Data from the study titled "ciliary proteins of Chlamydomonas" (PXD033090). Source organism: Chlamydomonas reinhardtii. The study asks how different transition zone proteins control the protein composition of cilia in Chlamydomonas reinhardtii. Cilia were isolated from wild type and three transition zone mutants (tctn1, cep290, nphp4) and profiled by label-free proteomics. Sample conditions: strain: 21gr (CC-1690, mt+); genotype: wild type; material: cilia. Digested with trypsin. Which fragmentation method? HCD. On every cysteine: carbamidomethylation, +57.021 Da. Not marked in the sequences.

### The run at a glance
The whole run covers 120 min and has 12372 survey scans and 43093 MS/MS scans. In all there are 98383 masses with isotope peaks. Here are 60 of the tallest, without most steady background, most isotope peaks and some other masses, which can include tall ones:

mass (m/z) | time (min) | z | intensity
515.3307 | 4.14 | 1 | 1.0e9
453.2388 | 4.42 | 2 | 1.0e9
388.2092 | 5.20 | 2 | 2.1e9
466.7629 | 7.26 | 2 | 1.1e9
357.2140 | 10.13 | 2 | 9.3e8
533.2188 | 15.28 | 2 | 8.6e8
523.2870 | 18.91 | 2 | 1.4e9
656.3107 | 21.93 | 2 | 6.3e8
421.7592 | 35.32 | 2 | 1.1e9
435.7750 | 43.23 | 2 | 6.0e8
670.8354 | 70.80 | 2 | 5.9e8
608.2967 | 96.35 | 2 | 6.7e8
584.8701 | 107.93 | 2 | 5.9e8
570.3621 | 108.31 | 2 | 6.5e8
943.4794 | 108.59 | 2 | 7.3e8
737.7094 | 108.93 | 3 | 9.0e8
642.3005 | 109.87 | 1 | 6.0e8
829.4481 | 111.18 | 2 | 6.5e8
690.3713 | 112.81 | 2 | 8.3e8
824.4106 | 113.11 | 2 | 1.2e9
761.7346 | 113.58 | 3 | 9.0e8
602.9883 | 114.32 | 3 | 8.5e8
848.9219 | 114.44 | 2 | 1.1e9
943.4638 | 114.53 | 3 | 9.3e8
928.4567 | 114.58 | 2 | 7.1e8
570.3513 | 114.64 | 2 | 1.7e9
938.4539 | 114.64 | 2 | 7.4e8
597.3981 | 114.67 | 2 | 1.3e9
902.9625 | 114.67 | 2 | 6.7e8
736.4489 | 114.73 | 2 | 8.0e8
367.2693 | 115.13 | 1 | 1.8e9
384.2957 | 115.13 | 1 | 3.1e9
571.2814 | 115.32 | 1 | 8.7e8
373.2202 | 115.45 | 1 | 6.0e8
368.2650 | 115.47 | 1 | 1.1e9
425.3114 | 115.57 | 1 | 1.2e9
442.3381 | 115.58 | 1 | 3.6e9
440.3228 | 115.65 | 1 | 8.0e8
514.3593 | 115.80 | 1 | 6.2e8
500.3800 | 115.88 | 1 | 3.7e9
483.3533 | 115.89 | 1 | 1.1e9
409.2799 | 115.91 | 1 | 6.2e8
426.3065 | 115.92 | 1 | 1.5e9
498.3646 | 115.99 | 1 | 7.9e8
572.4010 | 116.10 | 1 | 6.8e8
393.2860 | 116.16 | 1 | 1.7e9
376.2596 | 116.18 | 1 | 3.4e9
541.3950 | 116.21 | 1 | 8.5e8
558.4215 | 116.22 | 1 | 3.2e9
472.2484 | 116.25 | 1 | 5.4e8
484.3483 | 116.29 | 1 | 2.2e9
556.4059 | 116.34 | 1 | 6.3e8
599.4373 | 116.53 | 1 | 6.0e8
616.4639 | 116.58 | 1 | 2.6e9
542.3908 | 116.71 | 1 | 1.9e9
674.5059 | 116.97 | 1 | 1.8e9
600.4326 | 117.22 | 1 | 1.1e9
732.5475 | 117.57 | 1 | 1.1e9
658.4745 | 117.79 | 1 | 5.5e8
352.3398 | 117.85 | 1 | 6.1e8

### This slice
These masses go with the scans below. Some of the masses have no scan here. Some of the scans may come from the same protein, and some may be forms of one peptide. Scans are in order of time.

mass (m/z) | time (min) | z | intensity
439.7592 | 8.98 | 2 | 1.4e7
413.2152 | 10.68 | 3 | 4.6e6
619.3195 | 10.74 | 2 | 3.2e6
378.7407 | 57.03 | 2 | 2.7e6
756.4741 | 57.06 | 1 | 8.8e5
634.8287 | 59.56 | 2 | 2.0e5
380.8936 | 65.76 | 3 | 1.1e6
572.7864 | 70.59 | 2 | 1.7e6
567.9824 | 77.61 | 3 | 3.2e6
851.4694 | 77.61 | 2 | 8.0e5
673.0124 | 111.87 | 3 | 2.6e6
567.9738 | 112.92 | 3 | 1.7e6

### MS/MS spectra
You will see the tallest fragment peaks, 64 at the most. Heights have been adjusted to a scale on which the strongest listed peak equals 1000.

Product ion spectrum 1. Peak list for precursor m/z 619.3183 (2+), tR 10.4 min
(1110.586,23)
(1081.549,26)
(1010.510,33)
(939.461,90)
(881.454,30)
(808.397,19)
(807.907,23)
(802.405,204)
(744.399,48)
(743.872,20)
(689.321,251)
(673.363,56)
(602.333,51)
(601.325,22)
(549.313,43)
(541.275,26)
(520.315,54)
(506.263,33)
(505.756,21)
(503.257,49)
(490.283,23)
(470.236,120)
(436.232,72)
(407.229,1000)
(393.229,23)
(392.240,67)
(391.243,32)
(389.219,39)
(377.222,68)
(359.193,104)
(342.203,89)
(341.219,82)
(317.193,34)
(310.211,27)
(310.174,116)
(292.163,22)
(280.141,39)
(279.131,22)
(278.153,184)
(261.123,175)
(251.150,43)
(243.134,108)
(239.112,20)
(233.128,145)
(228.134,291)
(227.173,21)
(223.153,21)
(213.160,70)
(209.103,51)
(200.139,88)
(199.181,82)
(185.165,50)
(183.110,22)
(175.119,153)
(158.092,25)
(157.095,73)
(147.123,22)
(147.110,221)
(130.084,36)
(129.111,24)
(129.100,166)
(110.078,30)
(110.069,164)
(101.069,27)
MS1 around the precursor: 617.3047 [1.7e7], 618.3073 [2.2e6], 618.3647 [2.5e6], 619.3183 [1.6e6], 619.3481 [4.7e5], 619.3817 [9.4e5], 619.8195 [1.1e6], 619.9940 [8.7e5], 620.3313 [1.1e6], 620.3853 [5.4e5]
Best hit: GVAAHLGEGEAAR - 0.99
Protein: SAM domain-containing protein (CHLRE_16g687966v5, A0A2K3CW66)
Ion assignments:
m/z 175.119: y1 +R
m/z 317.193: y3 +AA
m/z 503.257: y5 +GE
m/z 689.321: y7 +GE
m/z 802.405: y8 +L
m/z 939.461: y9 +H
m/z 470.236: y9 2+
m/z 1010.510: y10 +A
m/z 505.756: y10 2+
m/z 1081.549: y11 +A
m/z 541.275: y11 2+
m/z 157.095: b2 +GV
m/z 228.134: b3 +A
m/z 436.232: b5 +AH
m/z 549.313: b6 +L
m/z 158.092: y1-NH3
m/z 359.193: b8-H2O 2+
m/z 129.100: a2
m/z 200.139: a3
m/z 280.141: int. AAH
m/z 110.069: immonium H

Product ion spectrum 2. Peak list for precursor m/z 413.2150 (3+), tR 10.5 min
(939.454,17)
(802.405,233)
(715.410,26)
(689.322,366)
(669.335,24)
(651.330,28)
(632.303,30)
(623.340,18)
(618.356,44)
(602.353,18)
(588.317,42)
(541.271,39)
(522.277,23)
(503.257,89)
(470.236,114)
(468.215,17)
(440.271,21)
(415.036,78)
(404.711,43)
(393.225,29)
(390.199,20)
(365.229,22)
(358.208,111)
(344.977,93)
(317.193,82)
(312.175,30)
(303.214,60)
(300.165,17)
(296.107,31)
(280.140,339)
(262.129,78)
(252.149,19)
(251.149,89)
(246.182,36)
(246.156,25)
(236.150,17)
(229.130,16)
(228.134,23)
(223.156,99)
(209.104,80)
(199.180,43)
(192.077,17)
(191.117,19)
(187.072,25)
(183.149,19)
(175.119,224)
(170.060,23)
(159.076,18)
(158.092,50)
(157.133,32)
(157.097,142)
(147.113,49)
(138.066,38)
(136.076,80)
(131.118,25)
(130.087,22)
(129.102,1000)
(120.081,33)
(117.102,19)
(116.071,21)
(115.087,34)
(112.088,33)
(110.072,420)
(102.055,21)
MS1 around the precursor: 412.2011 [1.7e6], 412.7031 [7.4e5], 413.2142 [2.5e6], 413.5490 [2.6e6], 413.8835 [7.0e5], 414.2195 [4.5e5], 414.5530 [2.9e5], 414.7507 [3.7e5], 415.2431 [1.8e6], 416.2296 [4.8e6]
The same neutral mass as scan 1, at another charge and at about the same time. Recurring here: scan 1's b3, y1, y3, y5, y7, y8, y9 2+ and y11 2+.
Best hit: GVAAHLGEGEAAR - 0.99
Protein: SAM domain-containing protein (CHLRE_16g687966v5, A0A2K3CW66)
Ion assignments:
m/z 175.119: y1 +R
m/z 246.156: y2 +A
m/z 317.193: y3 +A
m/z 503.257: y5 +GE
m/z 632.303: y6 +E
m/z 689.322: y7 +G
m/z 802.405: y8 +L
m/z 470.236: y9 2+ +H
m/z 541.271: y11 2+ +AA
m/z 157.097: b2 +GV
m/z 228.134: b3 +A
m/z 158.092: y1-NH3
m/z 229.130: y2-NH3
m/z 300.165: y3-NH3
m/z 129.102: a2
m/z 159.076: int. GE-CO
m/z 187.072: int. GE
m/z 209.104: int. AH
m/z 223.156: int. HL-CO
m/z 251.149: int. HL
m/z 280.140: int. AAH
m/z 393.225: int. AAHL
m/z 102.055: immonium E
m/z 110.072: immonium H
m/z 112.088: immonium R-NH3

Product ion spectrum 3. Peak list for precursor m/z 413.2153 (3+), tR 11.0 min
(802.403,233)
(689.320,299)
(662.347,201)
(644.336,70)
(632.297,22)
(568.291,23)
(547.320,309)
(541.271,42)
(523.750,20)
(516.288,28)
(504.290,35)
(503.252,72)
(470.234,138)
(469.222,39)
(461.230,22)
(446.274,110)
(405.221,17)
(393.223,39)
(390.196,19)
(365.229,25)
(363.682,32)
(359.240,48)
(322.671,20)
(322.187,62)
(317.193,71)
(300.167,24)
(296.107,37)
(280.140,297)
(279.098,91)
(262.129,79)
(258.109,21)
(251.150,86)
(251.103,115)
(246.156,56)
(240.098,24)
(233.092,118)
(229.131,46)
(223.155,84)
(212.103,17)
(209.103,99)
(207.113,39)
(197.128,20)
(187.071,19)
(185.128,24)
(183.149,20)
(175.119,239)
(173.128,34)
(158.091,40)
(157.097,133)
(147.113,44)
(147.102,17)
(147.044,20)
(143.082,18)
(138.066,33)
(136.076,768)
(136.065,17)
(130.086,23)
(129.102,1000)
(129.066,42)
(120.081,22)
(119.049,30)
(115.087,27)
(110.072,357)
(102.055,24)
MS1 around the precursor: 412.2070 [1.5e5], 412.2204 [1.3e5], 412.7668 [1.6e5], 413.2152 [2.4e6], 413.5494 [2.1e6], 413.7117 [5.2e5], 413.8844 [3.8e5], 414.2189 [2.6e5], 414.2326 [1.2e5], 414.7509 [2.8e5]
Same precursor as scan 2. The peaks in common include that scan's y2, y3, y5, y6, y7, y8, y9 2+ and y11 2+.
Best hit: GVAAHLGEGEAAR - 0.99
Protein: SAM domain-containing protein (CHLRE_16g687966v5, A0A2K3CW66)
Ion assignments:
m/z 175.119: y1 +R
m/z 246.156: y2 +A
m/z 317.193: y3 +A
m/z 503.252: y5 +GE
m/z 632.297: y6 +E
m/z 689.320: y7 +G
m/z 802.403: y8 +L
m/z 470.234: y9 2+ +H
m/z 541.271: y11 2+ +AA
m/z 157.097: b2 +GV
m/z 158.091: y1-NH3
m/z 229.131: y2-NH3
m/z 300.167: y3-NH3
m/z 129.102: a2
m/z 115.087: int. AA-CO
m/z 143.082: int. AA
m/z 187.071: int. GE
m/z 209.103: int. AH
m/z 223.155: int. HL-CO
m/z 240.098: int. GEA-H2O
m/z 251.150: int. HL
m/z 258.109: int. GEA
m/z 280.140: int. AAH
m/z 322.187: int. AHL
m/z 393.223: int. AAHL
m/z 102.055: immonium E
m/z 110.072: immonium H

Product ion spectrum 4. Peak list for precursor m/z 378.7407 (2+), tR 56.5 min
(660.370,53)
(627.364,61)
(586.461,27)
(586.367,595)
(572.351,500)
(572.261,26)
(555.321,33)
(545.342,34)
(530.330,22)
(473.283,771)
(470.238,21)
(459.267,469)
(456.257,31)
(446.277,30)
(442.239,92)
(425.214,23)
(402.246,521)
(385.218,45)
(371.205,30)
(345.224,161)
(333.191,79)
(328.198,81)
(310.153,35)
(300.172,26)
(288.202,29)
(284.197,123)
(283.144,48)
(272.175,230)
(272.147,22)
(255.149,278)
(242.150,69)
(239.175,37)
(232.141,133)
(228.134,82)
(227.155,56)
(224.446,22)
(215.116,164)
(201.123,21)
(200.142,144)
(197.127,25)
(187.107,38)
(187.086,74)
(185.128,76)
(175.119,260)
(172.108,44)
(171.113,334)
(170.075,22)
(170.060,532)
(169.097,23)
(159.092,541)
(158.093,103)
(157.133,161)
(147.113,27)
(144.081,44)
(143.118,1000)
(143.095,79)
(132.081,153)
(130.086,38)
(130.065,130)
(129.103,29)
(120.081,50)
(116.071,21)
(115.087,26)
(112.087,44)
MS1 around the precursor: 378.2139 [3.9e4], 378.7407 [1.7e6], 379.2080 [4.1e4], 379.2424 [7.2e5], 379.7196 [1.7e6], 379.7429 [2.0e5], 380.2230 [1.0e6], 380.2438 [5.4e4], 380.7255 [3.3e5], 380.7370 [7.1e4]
Best hit: GILAGLGR - 0.95
Protein: SAM domain-containing protein (CHLRE_16g687966v5, A0A2K3CW66)
Ion assignments:
m/z 175.119: y1 +R
m/z 232.141: y2 +G
m/z 345.224: y3 +L
m/z 402.246: y4 +G
m/z 473.283: y5 +A
m/z 586.367: y6 +L
m/z 171.113: b2 +GI
m/z 284.197: b3 +L
m/z 158.093: y1-NH3
m/z 215.116: y2-NH3
m/z 328.198: y3-NH3
m/z 385.218: y4-NH3
m/z 456.257: y5-NH3
m/z 143.118: a2
m/z 157.133: int. LA-CO
m/z 185.128: int. LA
m/z 228.134: int. GLG
m/z 242.150: int. LAG
m/z 112.087: immonium R-NH3

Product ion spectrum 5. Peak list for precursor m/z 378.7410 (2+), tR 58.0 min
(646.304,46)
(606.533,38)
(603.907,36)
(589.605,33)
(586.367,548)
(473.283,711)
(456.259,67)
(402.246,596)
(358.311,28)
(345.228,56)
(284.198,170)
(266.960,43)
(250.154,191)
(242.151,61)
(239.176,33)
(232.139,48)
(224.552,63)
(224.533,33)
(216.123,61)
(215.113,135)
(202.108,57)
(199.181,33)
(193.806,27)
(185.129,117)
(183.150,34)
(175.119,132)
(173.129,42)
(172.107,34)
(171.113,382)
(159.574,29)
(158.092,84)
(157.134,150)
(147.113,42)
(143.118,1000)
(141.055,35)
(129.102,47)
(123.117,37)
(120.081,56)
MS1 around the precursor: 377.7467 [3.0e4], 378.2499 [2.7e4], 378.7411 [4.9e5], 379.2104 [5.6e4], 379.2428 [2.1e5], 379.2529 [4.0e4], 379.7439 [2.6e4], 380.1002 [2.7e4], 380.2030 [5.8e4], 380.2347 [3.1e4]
The same precursor as scan 4, but 2 min later. Recurring here: that scan's b2, b3, y1, y2, y3, y4, y5 and y6.
Best hit: GILAGLGR - 0.95
Protein: SAM domain-containing protein (CHLRE_16g687966v5, A0A2K3CW66)
Ion assignments:
m/z 175.119: y1 +R
m/z 232.139: y2 +G
m/z 345.228: y3 +L
m/z 402.246: y4 +G
m/z 473.283: y5 +A
m/z 586.367: y6 +L
m/z 171.113: b2 +GI
m/z 284.198: b3 +L
m/z 158.092: y1-NH3
m/z 215.113: y2-NH3
m/z 456.259: y5-NH3
m/z 143.118: a2
m/z 157.134: int. LA-CO
m/z 185.129: int. LA
m/z 242.151: int. LAG

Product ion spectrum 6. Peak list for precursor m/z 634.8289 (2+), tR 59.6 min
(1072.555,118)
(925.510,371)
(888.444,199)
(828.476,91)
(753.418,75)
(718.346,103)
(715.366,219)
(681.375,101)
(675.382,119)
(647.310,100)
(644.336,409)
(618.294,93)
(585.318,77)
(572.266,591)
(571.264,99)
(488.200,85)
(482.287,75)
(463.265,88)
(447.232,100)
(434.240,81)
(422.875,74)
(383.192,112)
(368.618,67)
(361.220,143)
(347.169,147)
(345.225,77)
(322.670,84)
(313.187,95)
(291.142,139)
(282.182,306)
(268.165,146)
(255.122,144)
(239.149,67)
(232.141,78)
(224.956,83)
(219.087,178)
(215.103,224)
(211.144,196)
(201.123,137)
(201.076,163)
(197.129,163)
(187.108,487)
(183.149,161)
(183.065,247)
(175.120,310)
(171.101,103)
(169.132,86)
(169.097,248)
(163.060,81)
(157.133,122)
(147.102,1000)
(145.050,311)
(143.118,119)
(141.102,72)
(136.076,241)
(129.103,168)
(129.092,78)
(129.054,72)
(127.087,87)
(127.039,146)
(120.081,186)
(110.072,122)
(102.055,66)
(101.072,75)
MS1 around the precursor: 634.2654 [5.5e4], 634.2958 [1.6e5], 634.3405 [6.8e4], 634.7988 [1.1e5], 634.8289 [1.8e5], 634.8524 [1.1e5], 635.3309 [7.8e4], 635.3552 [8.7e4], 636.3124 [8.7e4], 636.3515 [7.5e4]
Best hit: DVEPLAPADSVR - 0.99
Protein: SAM domain-containing protein (CHLRE_16g687966v5, A0A2K3CW66)
Ion assignments:
m/z 175.120: y1 +R
m/z 361.220: y3 +SV
m/z 644.336: y6 +PAD
m/z 322.670: y6 2+
m/z 715.366: y7 +A
m/z 925.510: y9 +PL
m/z 463.265: y9 2+
m/z 215.103: b2 +DV
m/z 187.108: a2
m/z 282.182: int. PLA
m/z 102.055: immonium E
Probable co-eluting peptide: VPALGLAAEGSQR [z=2] - b2 197.129, b3 268.165, y4 447.232, y6 647.310, y7 718.346

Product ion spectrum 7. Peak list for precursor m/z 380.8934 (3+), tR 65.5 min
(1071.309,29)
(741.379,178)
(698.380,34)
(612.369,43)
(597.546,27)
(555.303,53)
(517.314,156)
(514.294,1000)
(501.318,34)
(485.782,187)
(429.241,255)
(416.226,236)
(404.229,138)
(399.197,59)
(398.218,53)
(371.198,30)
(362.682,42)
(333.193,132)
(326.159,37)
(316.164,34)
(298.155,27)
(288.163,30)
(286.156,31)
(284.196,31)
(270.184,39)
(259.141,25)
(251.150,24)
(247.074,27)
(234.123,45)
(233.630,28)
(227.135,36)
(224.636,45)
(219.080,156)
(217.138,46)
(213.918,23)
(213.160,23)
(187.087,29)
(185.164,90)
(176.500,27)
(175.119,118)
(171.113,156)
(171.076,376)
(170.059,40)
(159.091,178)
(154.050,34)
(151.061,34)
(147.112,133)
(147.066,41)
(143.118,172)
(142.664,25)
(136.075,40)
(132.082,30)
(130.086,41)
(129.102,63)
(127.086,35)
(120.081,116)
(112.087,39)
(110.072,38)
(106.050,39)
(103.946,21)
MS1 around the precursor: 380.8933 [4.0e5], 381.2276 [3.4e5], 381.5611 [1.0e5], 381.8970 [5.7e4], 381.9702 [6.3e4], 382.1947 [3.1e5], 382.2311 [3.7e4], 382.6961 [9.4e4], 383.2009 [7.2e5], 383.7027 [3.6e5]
Best hit: LGLVWRPSGR - 0.95
Protein: SAM domain-containing protein (CHLRE_16g687966v5, A0A2K3CW66)
Ion assignments:
m/z 175.119: y1 +R
m/z 416.226: y4 +PSG
m/z 429.241: y7 2+ +VWR
m/z 485.782: y8 2+ +L
m/z 514.294: y9 2+ +G
m/z 171.113: b2 +LG
m/z 284.196: b3 +L
m/z 398.218: y4-H2O
m/z 399.197: y4-NH3
m/z 555.303: y5-NH3
m/z 741.379: y6-NH3
m/z 143.118: a2
m/z 185.164: int. LV-CO
m/z 213.160: int. LV
m/z 270.184: int. GLV
m/z 286.156: int. VW
m/z 112.087: immonium R-NH3
m/z 159.091: immonium W

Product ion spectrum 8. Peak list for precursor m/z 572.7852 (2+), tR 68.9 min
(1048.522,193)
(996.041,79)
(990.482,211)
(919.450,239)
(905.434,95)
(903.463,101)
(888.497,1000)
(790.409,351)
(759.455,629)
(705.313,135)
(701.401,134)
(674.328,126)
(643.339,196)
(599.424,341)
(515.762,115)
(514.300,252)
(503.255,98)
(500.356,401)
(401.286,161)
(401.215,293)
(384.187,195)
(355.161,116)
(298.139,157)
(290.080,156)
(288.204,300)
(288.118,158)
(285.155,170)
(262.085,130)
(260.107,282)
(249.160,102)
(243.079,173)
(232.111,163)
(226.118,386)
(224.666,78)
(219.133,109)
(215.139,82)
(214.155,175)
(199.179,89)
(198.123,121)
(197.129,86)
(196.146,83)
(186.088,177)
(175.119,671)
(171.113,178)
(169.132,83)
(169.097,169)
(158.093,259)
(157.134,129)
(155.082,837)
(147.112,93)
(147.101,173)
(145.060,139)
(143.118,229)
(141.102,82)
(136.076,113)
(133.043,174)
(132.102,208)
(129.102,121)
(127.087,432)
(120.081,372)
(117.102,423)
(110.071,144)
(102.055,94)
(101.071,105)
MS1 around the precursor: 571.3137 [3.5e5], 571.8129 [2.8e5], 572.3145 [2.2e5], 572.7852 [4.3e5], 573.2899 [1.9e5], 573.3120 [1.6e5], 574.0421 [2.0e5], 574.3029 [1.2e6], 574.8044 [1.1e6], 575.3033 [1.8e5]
Best hit: GPAEFELPER - 0.99
Protein: SAM domain-containing protein (CHLRE_16g687966v5, A0A2K3CW66)
Ion assignments:
m/z 175.119: y1 +R
m/z 401.215: y3 +PE
m/z 514.300: y4 +L
m/z 643.339: y5 +E
m/z 790.409: y6 +F
m/z 919.450: y7 +E
m/z 990.482: y8 +A
m/z 155.082: b2 +GP
m/z 226.118: b3 +A
m/z 355.161: b4 +E
m/z 158.093: y1-NH3
m/z 384.187: y3-NH3
m/z 127.087: a2
m/z 198.123: a3
m/z 298.139: int. PAE
m/z 102.055: immonium E
m/z 120.081: immonium F

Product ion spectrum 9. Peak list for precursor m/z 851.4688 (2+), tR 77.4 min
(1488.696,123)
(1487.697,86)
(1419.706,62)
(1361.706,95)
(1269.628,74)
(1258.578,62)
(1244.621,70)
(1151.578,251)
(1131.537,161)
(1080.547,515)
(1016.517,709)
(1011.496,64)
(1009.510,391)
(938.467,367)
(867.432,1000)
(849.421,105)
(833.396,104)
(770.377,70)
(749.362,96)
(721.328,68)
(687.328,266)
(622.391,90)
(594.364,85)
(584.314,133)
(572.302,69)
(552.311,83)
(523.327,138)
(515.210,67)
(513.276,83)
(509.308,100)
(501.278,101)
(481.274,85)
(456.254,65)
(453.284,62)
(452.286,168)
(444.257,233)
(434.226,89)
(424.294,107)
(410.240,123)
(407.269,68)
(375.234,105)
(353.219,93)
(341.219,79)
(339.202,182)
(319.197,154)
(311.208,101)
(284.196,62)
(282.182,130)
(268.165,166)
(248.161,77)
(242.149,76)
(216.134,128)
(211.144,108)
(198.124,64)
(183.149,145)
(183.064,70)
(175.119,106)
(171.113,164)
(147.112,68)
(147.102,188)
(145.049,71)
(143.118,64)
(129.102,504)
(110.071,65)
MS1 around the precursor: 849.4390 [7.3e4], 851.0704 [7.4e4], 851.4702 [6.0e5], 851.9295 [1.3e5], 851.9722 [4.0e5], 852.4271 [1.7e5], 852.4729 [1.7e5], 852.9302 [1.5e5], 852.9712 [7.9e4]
Best hit: VALGPLAAAAPGEAGHTAK - 0.99
Protein: SAM domain-containing protein (CHLRE_16g687966v5, A0A2K3CW66)
Ion assignments:
m/z 147.112: y1 +K
m/z 319.197: y3 +TA
m/z 456.254: y4 +H
m/z 513.276: y5 +G
m/z 584.314: y6 +A
m/z 770.377: y8 +GE
m/z 867.432: y9 +P
m/z 938.467: y10 +A
m/z 1009.510: y11 +A
m/z 1080.547: y12 +A
m/z 1151.578: y13 +A
m/z 1361.706: y15 +PL
m/z 171.113: b2 +VA
m/z 284.196: b3 +L
m/z 341.219: b4 +G
m/z 622.391: b7 +PLA
m/z 129.102: y1-H2O
m/z 849.421: y9-H2O
m/z 143.118: a2
m/z 183.149: int. PL-CO
m/z 211.144: int. PL
m/z 242.149: int. ALG
m/z 268.165: int. LGP
m/z 282.182: int. PLA
m/z 339.202: int. ALGP
m/z 353.219: int. PLAA
m/z 110.071: immonium H
Probable co-eluting peptide: SKGGELDPAVCVDSLR [z=2] - y1 175.119, b2 216.134, y3 375.234, b6 572.302, b7 687.328, y6 749.362, y9 1016.517, y10 1131.537, y11 1244.621

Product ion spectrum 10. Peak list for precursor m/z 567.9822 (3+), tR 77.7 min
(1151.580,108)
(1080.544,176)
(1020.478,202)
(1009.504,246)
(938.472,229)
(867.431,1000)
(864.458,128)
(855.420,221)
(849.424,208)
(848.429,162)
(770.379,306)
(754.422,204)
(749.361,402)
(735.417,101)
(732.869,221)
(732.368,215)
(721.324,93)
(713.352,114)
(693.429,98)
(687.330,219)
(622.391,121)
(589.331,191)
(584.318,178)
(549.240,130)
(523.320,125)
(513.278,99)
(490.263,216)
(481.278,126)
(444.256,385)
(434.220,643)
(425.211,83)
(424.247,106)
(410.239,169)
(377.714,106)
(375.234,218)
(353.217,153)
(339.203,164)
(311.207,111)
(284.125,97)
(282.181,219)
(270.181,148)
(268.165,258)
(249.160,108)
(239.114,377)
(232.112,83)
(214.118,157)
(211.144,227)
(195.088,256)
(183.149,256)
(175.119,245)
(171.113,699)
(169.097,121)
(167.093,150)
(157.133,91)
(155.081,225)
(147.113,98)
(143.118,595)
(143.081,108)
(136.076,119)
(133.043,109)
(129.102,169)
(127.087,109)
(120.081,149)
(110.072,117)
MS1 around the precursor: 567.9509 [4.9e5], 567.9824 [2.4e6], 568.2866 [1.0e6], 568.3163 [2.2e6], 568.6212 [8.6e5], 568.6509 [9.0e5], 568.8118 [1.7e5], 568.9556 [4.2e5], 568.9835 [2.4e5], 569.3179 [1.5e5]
The same neutral mass as scan 9, at another charge and at about the same time. Shared peaks include scan 9's y5, y6, y8, y9, y10, y11, y12 and y13.
Best hit: VALGPLAAAAPGEAGHTAK - 0.99
Protein: SAM domain-containing protein (CHLRE_16g687966v5, A0A2K3CW66)
Ion assignments:
m/z 147.113: y1 +K
m/z 513.278: y5
m/z 584.318: y6 +A
m/z 713.352: y7 +E
m/z 770.379: y8 +G
m/z 867.431: y9 +P
m/z 434.220: y9 2+
m/z 938.472: y10 +A
m/z 1009.504: y11 +A
m/z 1080.544: y12 +A
m/z 1151.580: y13 +A
m/z 171.113: b2 +VA
m/z 622.391: b7
m/z 693.429: b8 +A
m/z 129.102: y1-H2O
m/z 849.424: y9-H2O
m/z 425.211: y9-H2O 2+
m/z 143.118: a2
m/z 214.118: int. AAA
m/z 268.165: int. LGP
m/z 282.181: int. PLA
m/z 284.125: int. PGE
m/z 339.203: int. ALGP
m/z 353.217: int. PLAA
m/z 549.240: int. PGEAGH
m/z 110.072: immonium H

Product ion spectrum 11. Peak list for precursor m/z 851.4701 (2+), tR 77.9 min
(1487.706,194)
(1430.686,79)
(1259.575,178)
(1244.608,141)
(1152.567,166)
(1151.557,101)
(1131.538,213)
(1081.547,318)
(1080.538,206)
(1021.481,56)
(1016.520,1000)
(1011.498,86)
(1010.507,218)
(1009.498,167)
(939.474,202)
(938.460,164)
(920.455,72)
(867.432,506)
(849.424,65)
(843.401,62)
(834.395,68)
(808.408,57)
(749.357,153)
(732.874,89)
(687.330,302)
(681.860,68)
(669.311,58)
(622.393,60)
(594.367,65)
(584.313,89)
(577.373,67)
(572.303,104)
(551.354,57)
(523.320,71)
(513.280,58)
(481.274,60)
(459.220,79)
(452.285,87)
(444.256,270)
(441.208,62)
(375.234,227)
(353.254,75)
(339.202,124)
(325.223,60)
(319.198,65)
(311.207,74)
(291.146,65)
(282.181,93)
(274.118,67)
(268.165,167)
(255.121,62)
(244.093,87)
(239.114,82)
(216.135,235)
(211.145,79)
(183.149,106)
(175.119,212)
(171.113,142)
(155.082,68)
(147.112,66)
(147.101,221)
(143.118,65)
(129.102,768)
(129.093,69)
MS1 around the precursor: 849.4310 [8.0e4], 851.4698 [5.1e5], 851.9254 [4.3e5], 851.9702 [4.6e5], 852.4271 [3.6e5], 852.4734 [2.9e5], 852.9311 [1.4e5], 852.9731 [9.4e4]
Same neutral mass as scan 10, in a different charge state and at about the same time. Shared peaks include scan 10's b7, y1, y5, y6, y9, y10, y11 and y12.
Best hit: VALGPLAAAAPGEAGHTAK - 0.99
Protein: SAM domain-containing protein (CHLRE_16g687966v5, A0A2K3CW66)
Ion assignments:
m/z 147.112: y1 +K
m/z 319.198: y3 +TA
m/z 513.280: y5 +GH
m/z 584.313: y6 +A
m/z 867.432: y9 +PGE
m/z 938.460: y10 +A
m/z 1009.498: y11 +A
m/z 1080.538: y12 +A
m/z 171.113: b2 +VA
m/z 551.354: b6
m/z 622.393: b7 +A
m/z 129.102: y1-H2O
m/z 849.424: y9-H2O
m/z 920.455: y10-H2O
m/z 143.118: a2
m/z 268.165: int. LGP
m/z 282.181: int. PLA
m/z 339.202: int. ALGP
Probable co-eluting peptide: SKGGELDPAVCVDSLR [z=2] - y1 175.119, b2 216.135, y3 375.234, b5 459.220, b6 572.303, b7 687.330, y6 749.357, y9 1016.520, y10 1131.538, y13 1430.686, y14 1487.706

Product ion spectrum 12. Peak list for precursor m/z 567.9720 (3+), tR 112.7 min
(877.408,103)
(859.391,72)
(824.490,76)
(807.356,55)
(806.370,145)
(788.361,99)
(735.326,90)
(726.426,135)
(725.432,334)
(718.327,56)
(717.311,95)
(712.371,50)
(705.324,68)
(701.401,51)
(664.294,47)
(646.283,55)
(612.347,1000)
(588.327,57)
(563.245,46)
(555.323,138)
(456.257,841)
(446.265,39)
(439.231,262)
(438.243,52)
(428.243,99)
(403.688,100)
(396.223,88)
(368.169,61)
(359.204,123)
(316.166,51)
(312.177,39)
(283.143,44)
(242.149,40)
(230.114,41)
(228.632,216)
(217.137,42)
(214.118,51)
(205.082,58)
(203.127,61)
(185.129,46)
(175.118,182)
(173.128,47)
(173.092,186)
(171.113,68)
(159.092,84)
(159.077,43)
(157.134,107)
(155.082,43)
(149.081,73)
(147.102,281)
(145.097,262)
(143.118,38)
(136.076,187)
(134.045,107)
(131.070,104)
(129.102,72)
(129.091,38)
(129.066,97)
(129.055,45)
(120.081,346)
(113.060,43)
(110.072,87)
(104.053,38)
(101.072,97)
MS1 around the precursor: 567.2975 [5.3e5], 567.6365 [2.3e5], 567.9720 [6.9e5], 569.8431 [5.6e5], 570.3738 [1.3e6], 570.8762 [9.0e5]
Best hit: TAFSDAAAAAVLGVPPSR at M+1 - 0.99
Protein: SAM domain-containing protein (CHLRE_16g687966v5, A0A2K3CW66)
Ion assignments:
m/z 175.118: y1 +R
m/z 359.204: y3 +PS
m/z 456.257: y4 +P
m/z 228.632: y4 2+
m/z 555.323: y5 +V
m/z 612.347: y6 +G
m/z 725.432: y7 +L
m/z 173.092: b2 +TA
m/z 664.294: b7
m/z 735.326: b8 +A
m/z 806.370: b9 +A
m/z 877.408: b10 +A
m/z 438.243: y4-H2O
m/z 439.231: y4-NH3
m/z 155.082: b2-H2O
m/z 646.283: b7-H2O
m/z 788.361: b9-H2O
m/z 859.391: b10-H2O
m/z 145.097: a2
m/z 143.118: int. AV-CO
m/z 171.113: int. AV
m/z 214.118: int. AAA
m/z 242.149: int. AAV
m/z 120.081: immonium F

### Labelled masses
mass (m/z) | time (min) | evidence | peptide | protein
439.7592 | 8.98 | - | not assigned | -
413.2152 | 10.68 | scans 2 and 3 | GVAAHLGEGEAAR | SAM domain-containing protein (A0A2K3CW66)
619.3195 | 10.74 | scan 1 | GVAAHLGEGEAAR | SAM domain-containing protein (A0A2K3CW66)
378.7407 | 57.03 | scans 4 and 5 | GILAGLGR | SAM domain-containing protein (A0A2K3CW66)
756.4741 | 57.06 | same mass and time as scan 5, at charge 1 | GILAGLGR | SAM domain-containing protein (A0A2K3CW66)
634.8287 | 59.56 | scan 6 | DVEPLAPADSVR | SAM domain-containing protein (A0A2K3CW66)
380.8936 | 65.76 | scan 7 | LGLVWRPSGR | SAM domain-containing protein (A0A2K3CW66)
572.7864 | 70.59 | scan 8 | GPAEFELPER | SAM domain-containing protein (A0A2K3CW66)
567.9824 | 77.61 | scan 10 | VALGPLAAAAPGEAGHTAK | SAM domain-containing protein (A0A2K3CW66)
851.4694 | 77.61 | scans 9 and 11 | VALGPLAAAAPGEAGHTAK | SAM domain-containing protein (A0A2K3CW66)
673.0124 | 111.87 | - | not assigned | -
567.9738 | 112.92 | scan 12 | TAFSDAAAAAVLGVPPSR at M+1 | SAM domain-containing protein (A0A2K3CW66)

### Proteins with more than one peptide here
- Scans 1, 2, 3, 4, 5, 6, 7, 8, 9, 10, 11 and 12: 7 peptides of SAM domain-containing protein (CHLRE_16g687966v5, A0A2K3CW66). These scans cover residues 719-759, 763-775, 845-862 and 865-882 of its 1307 residues.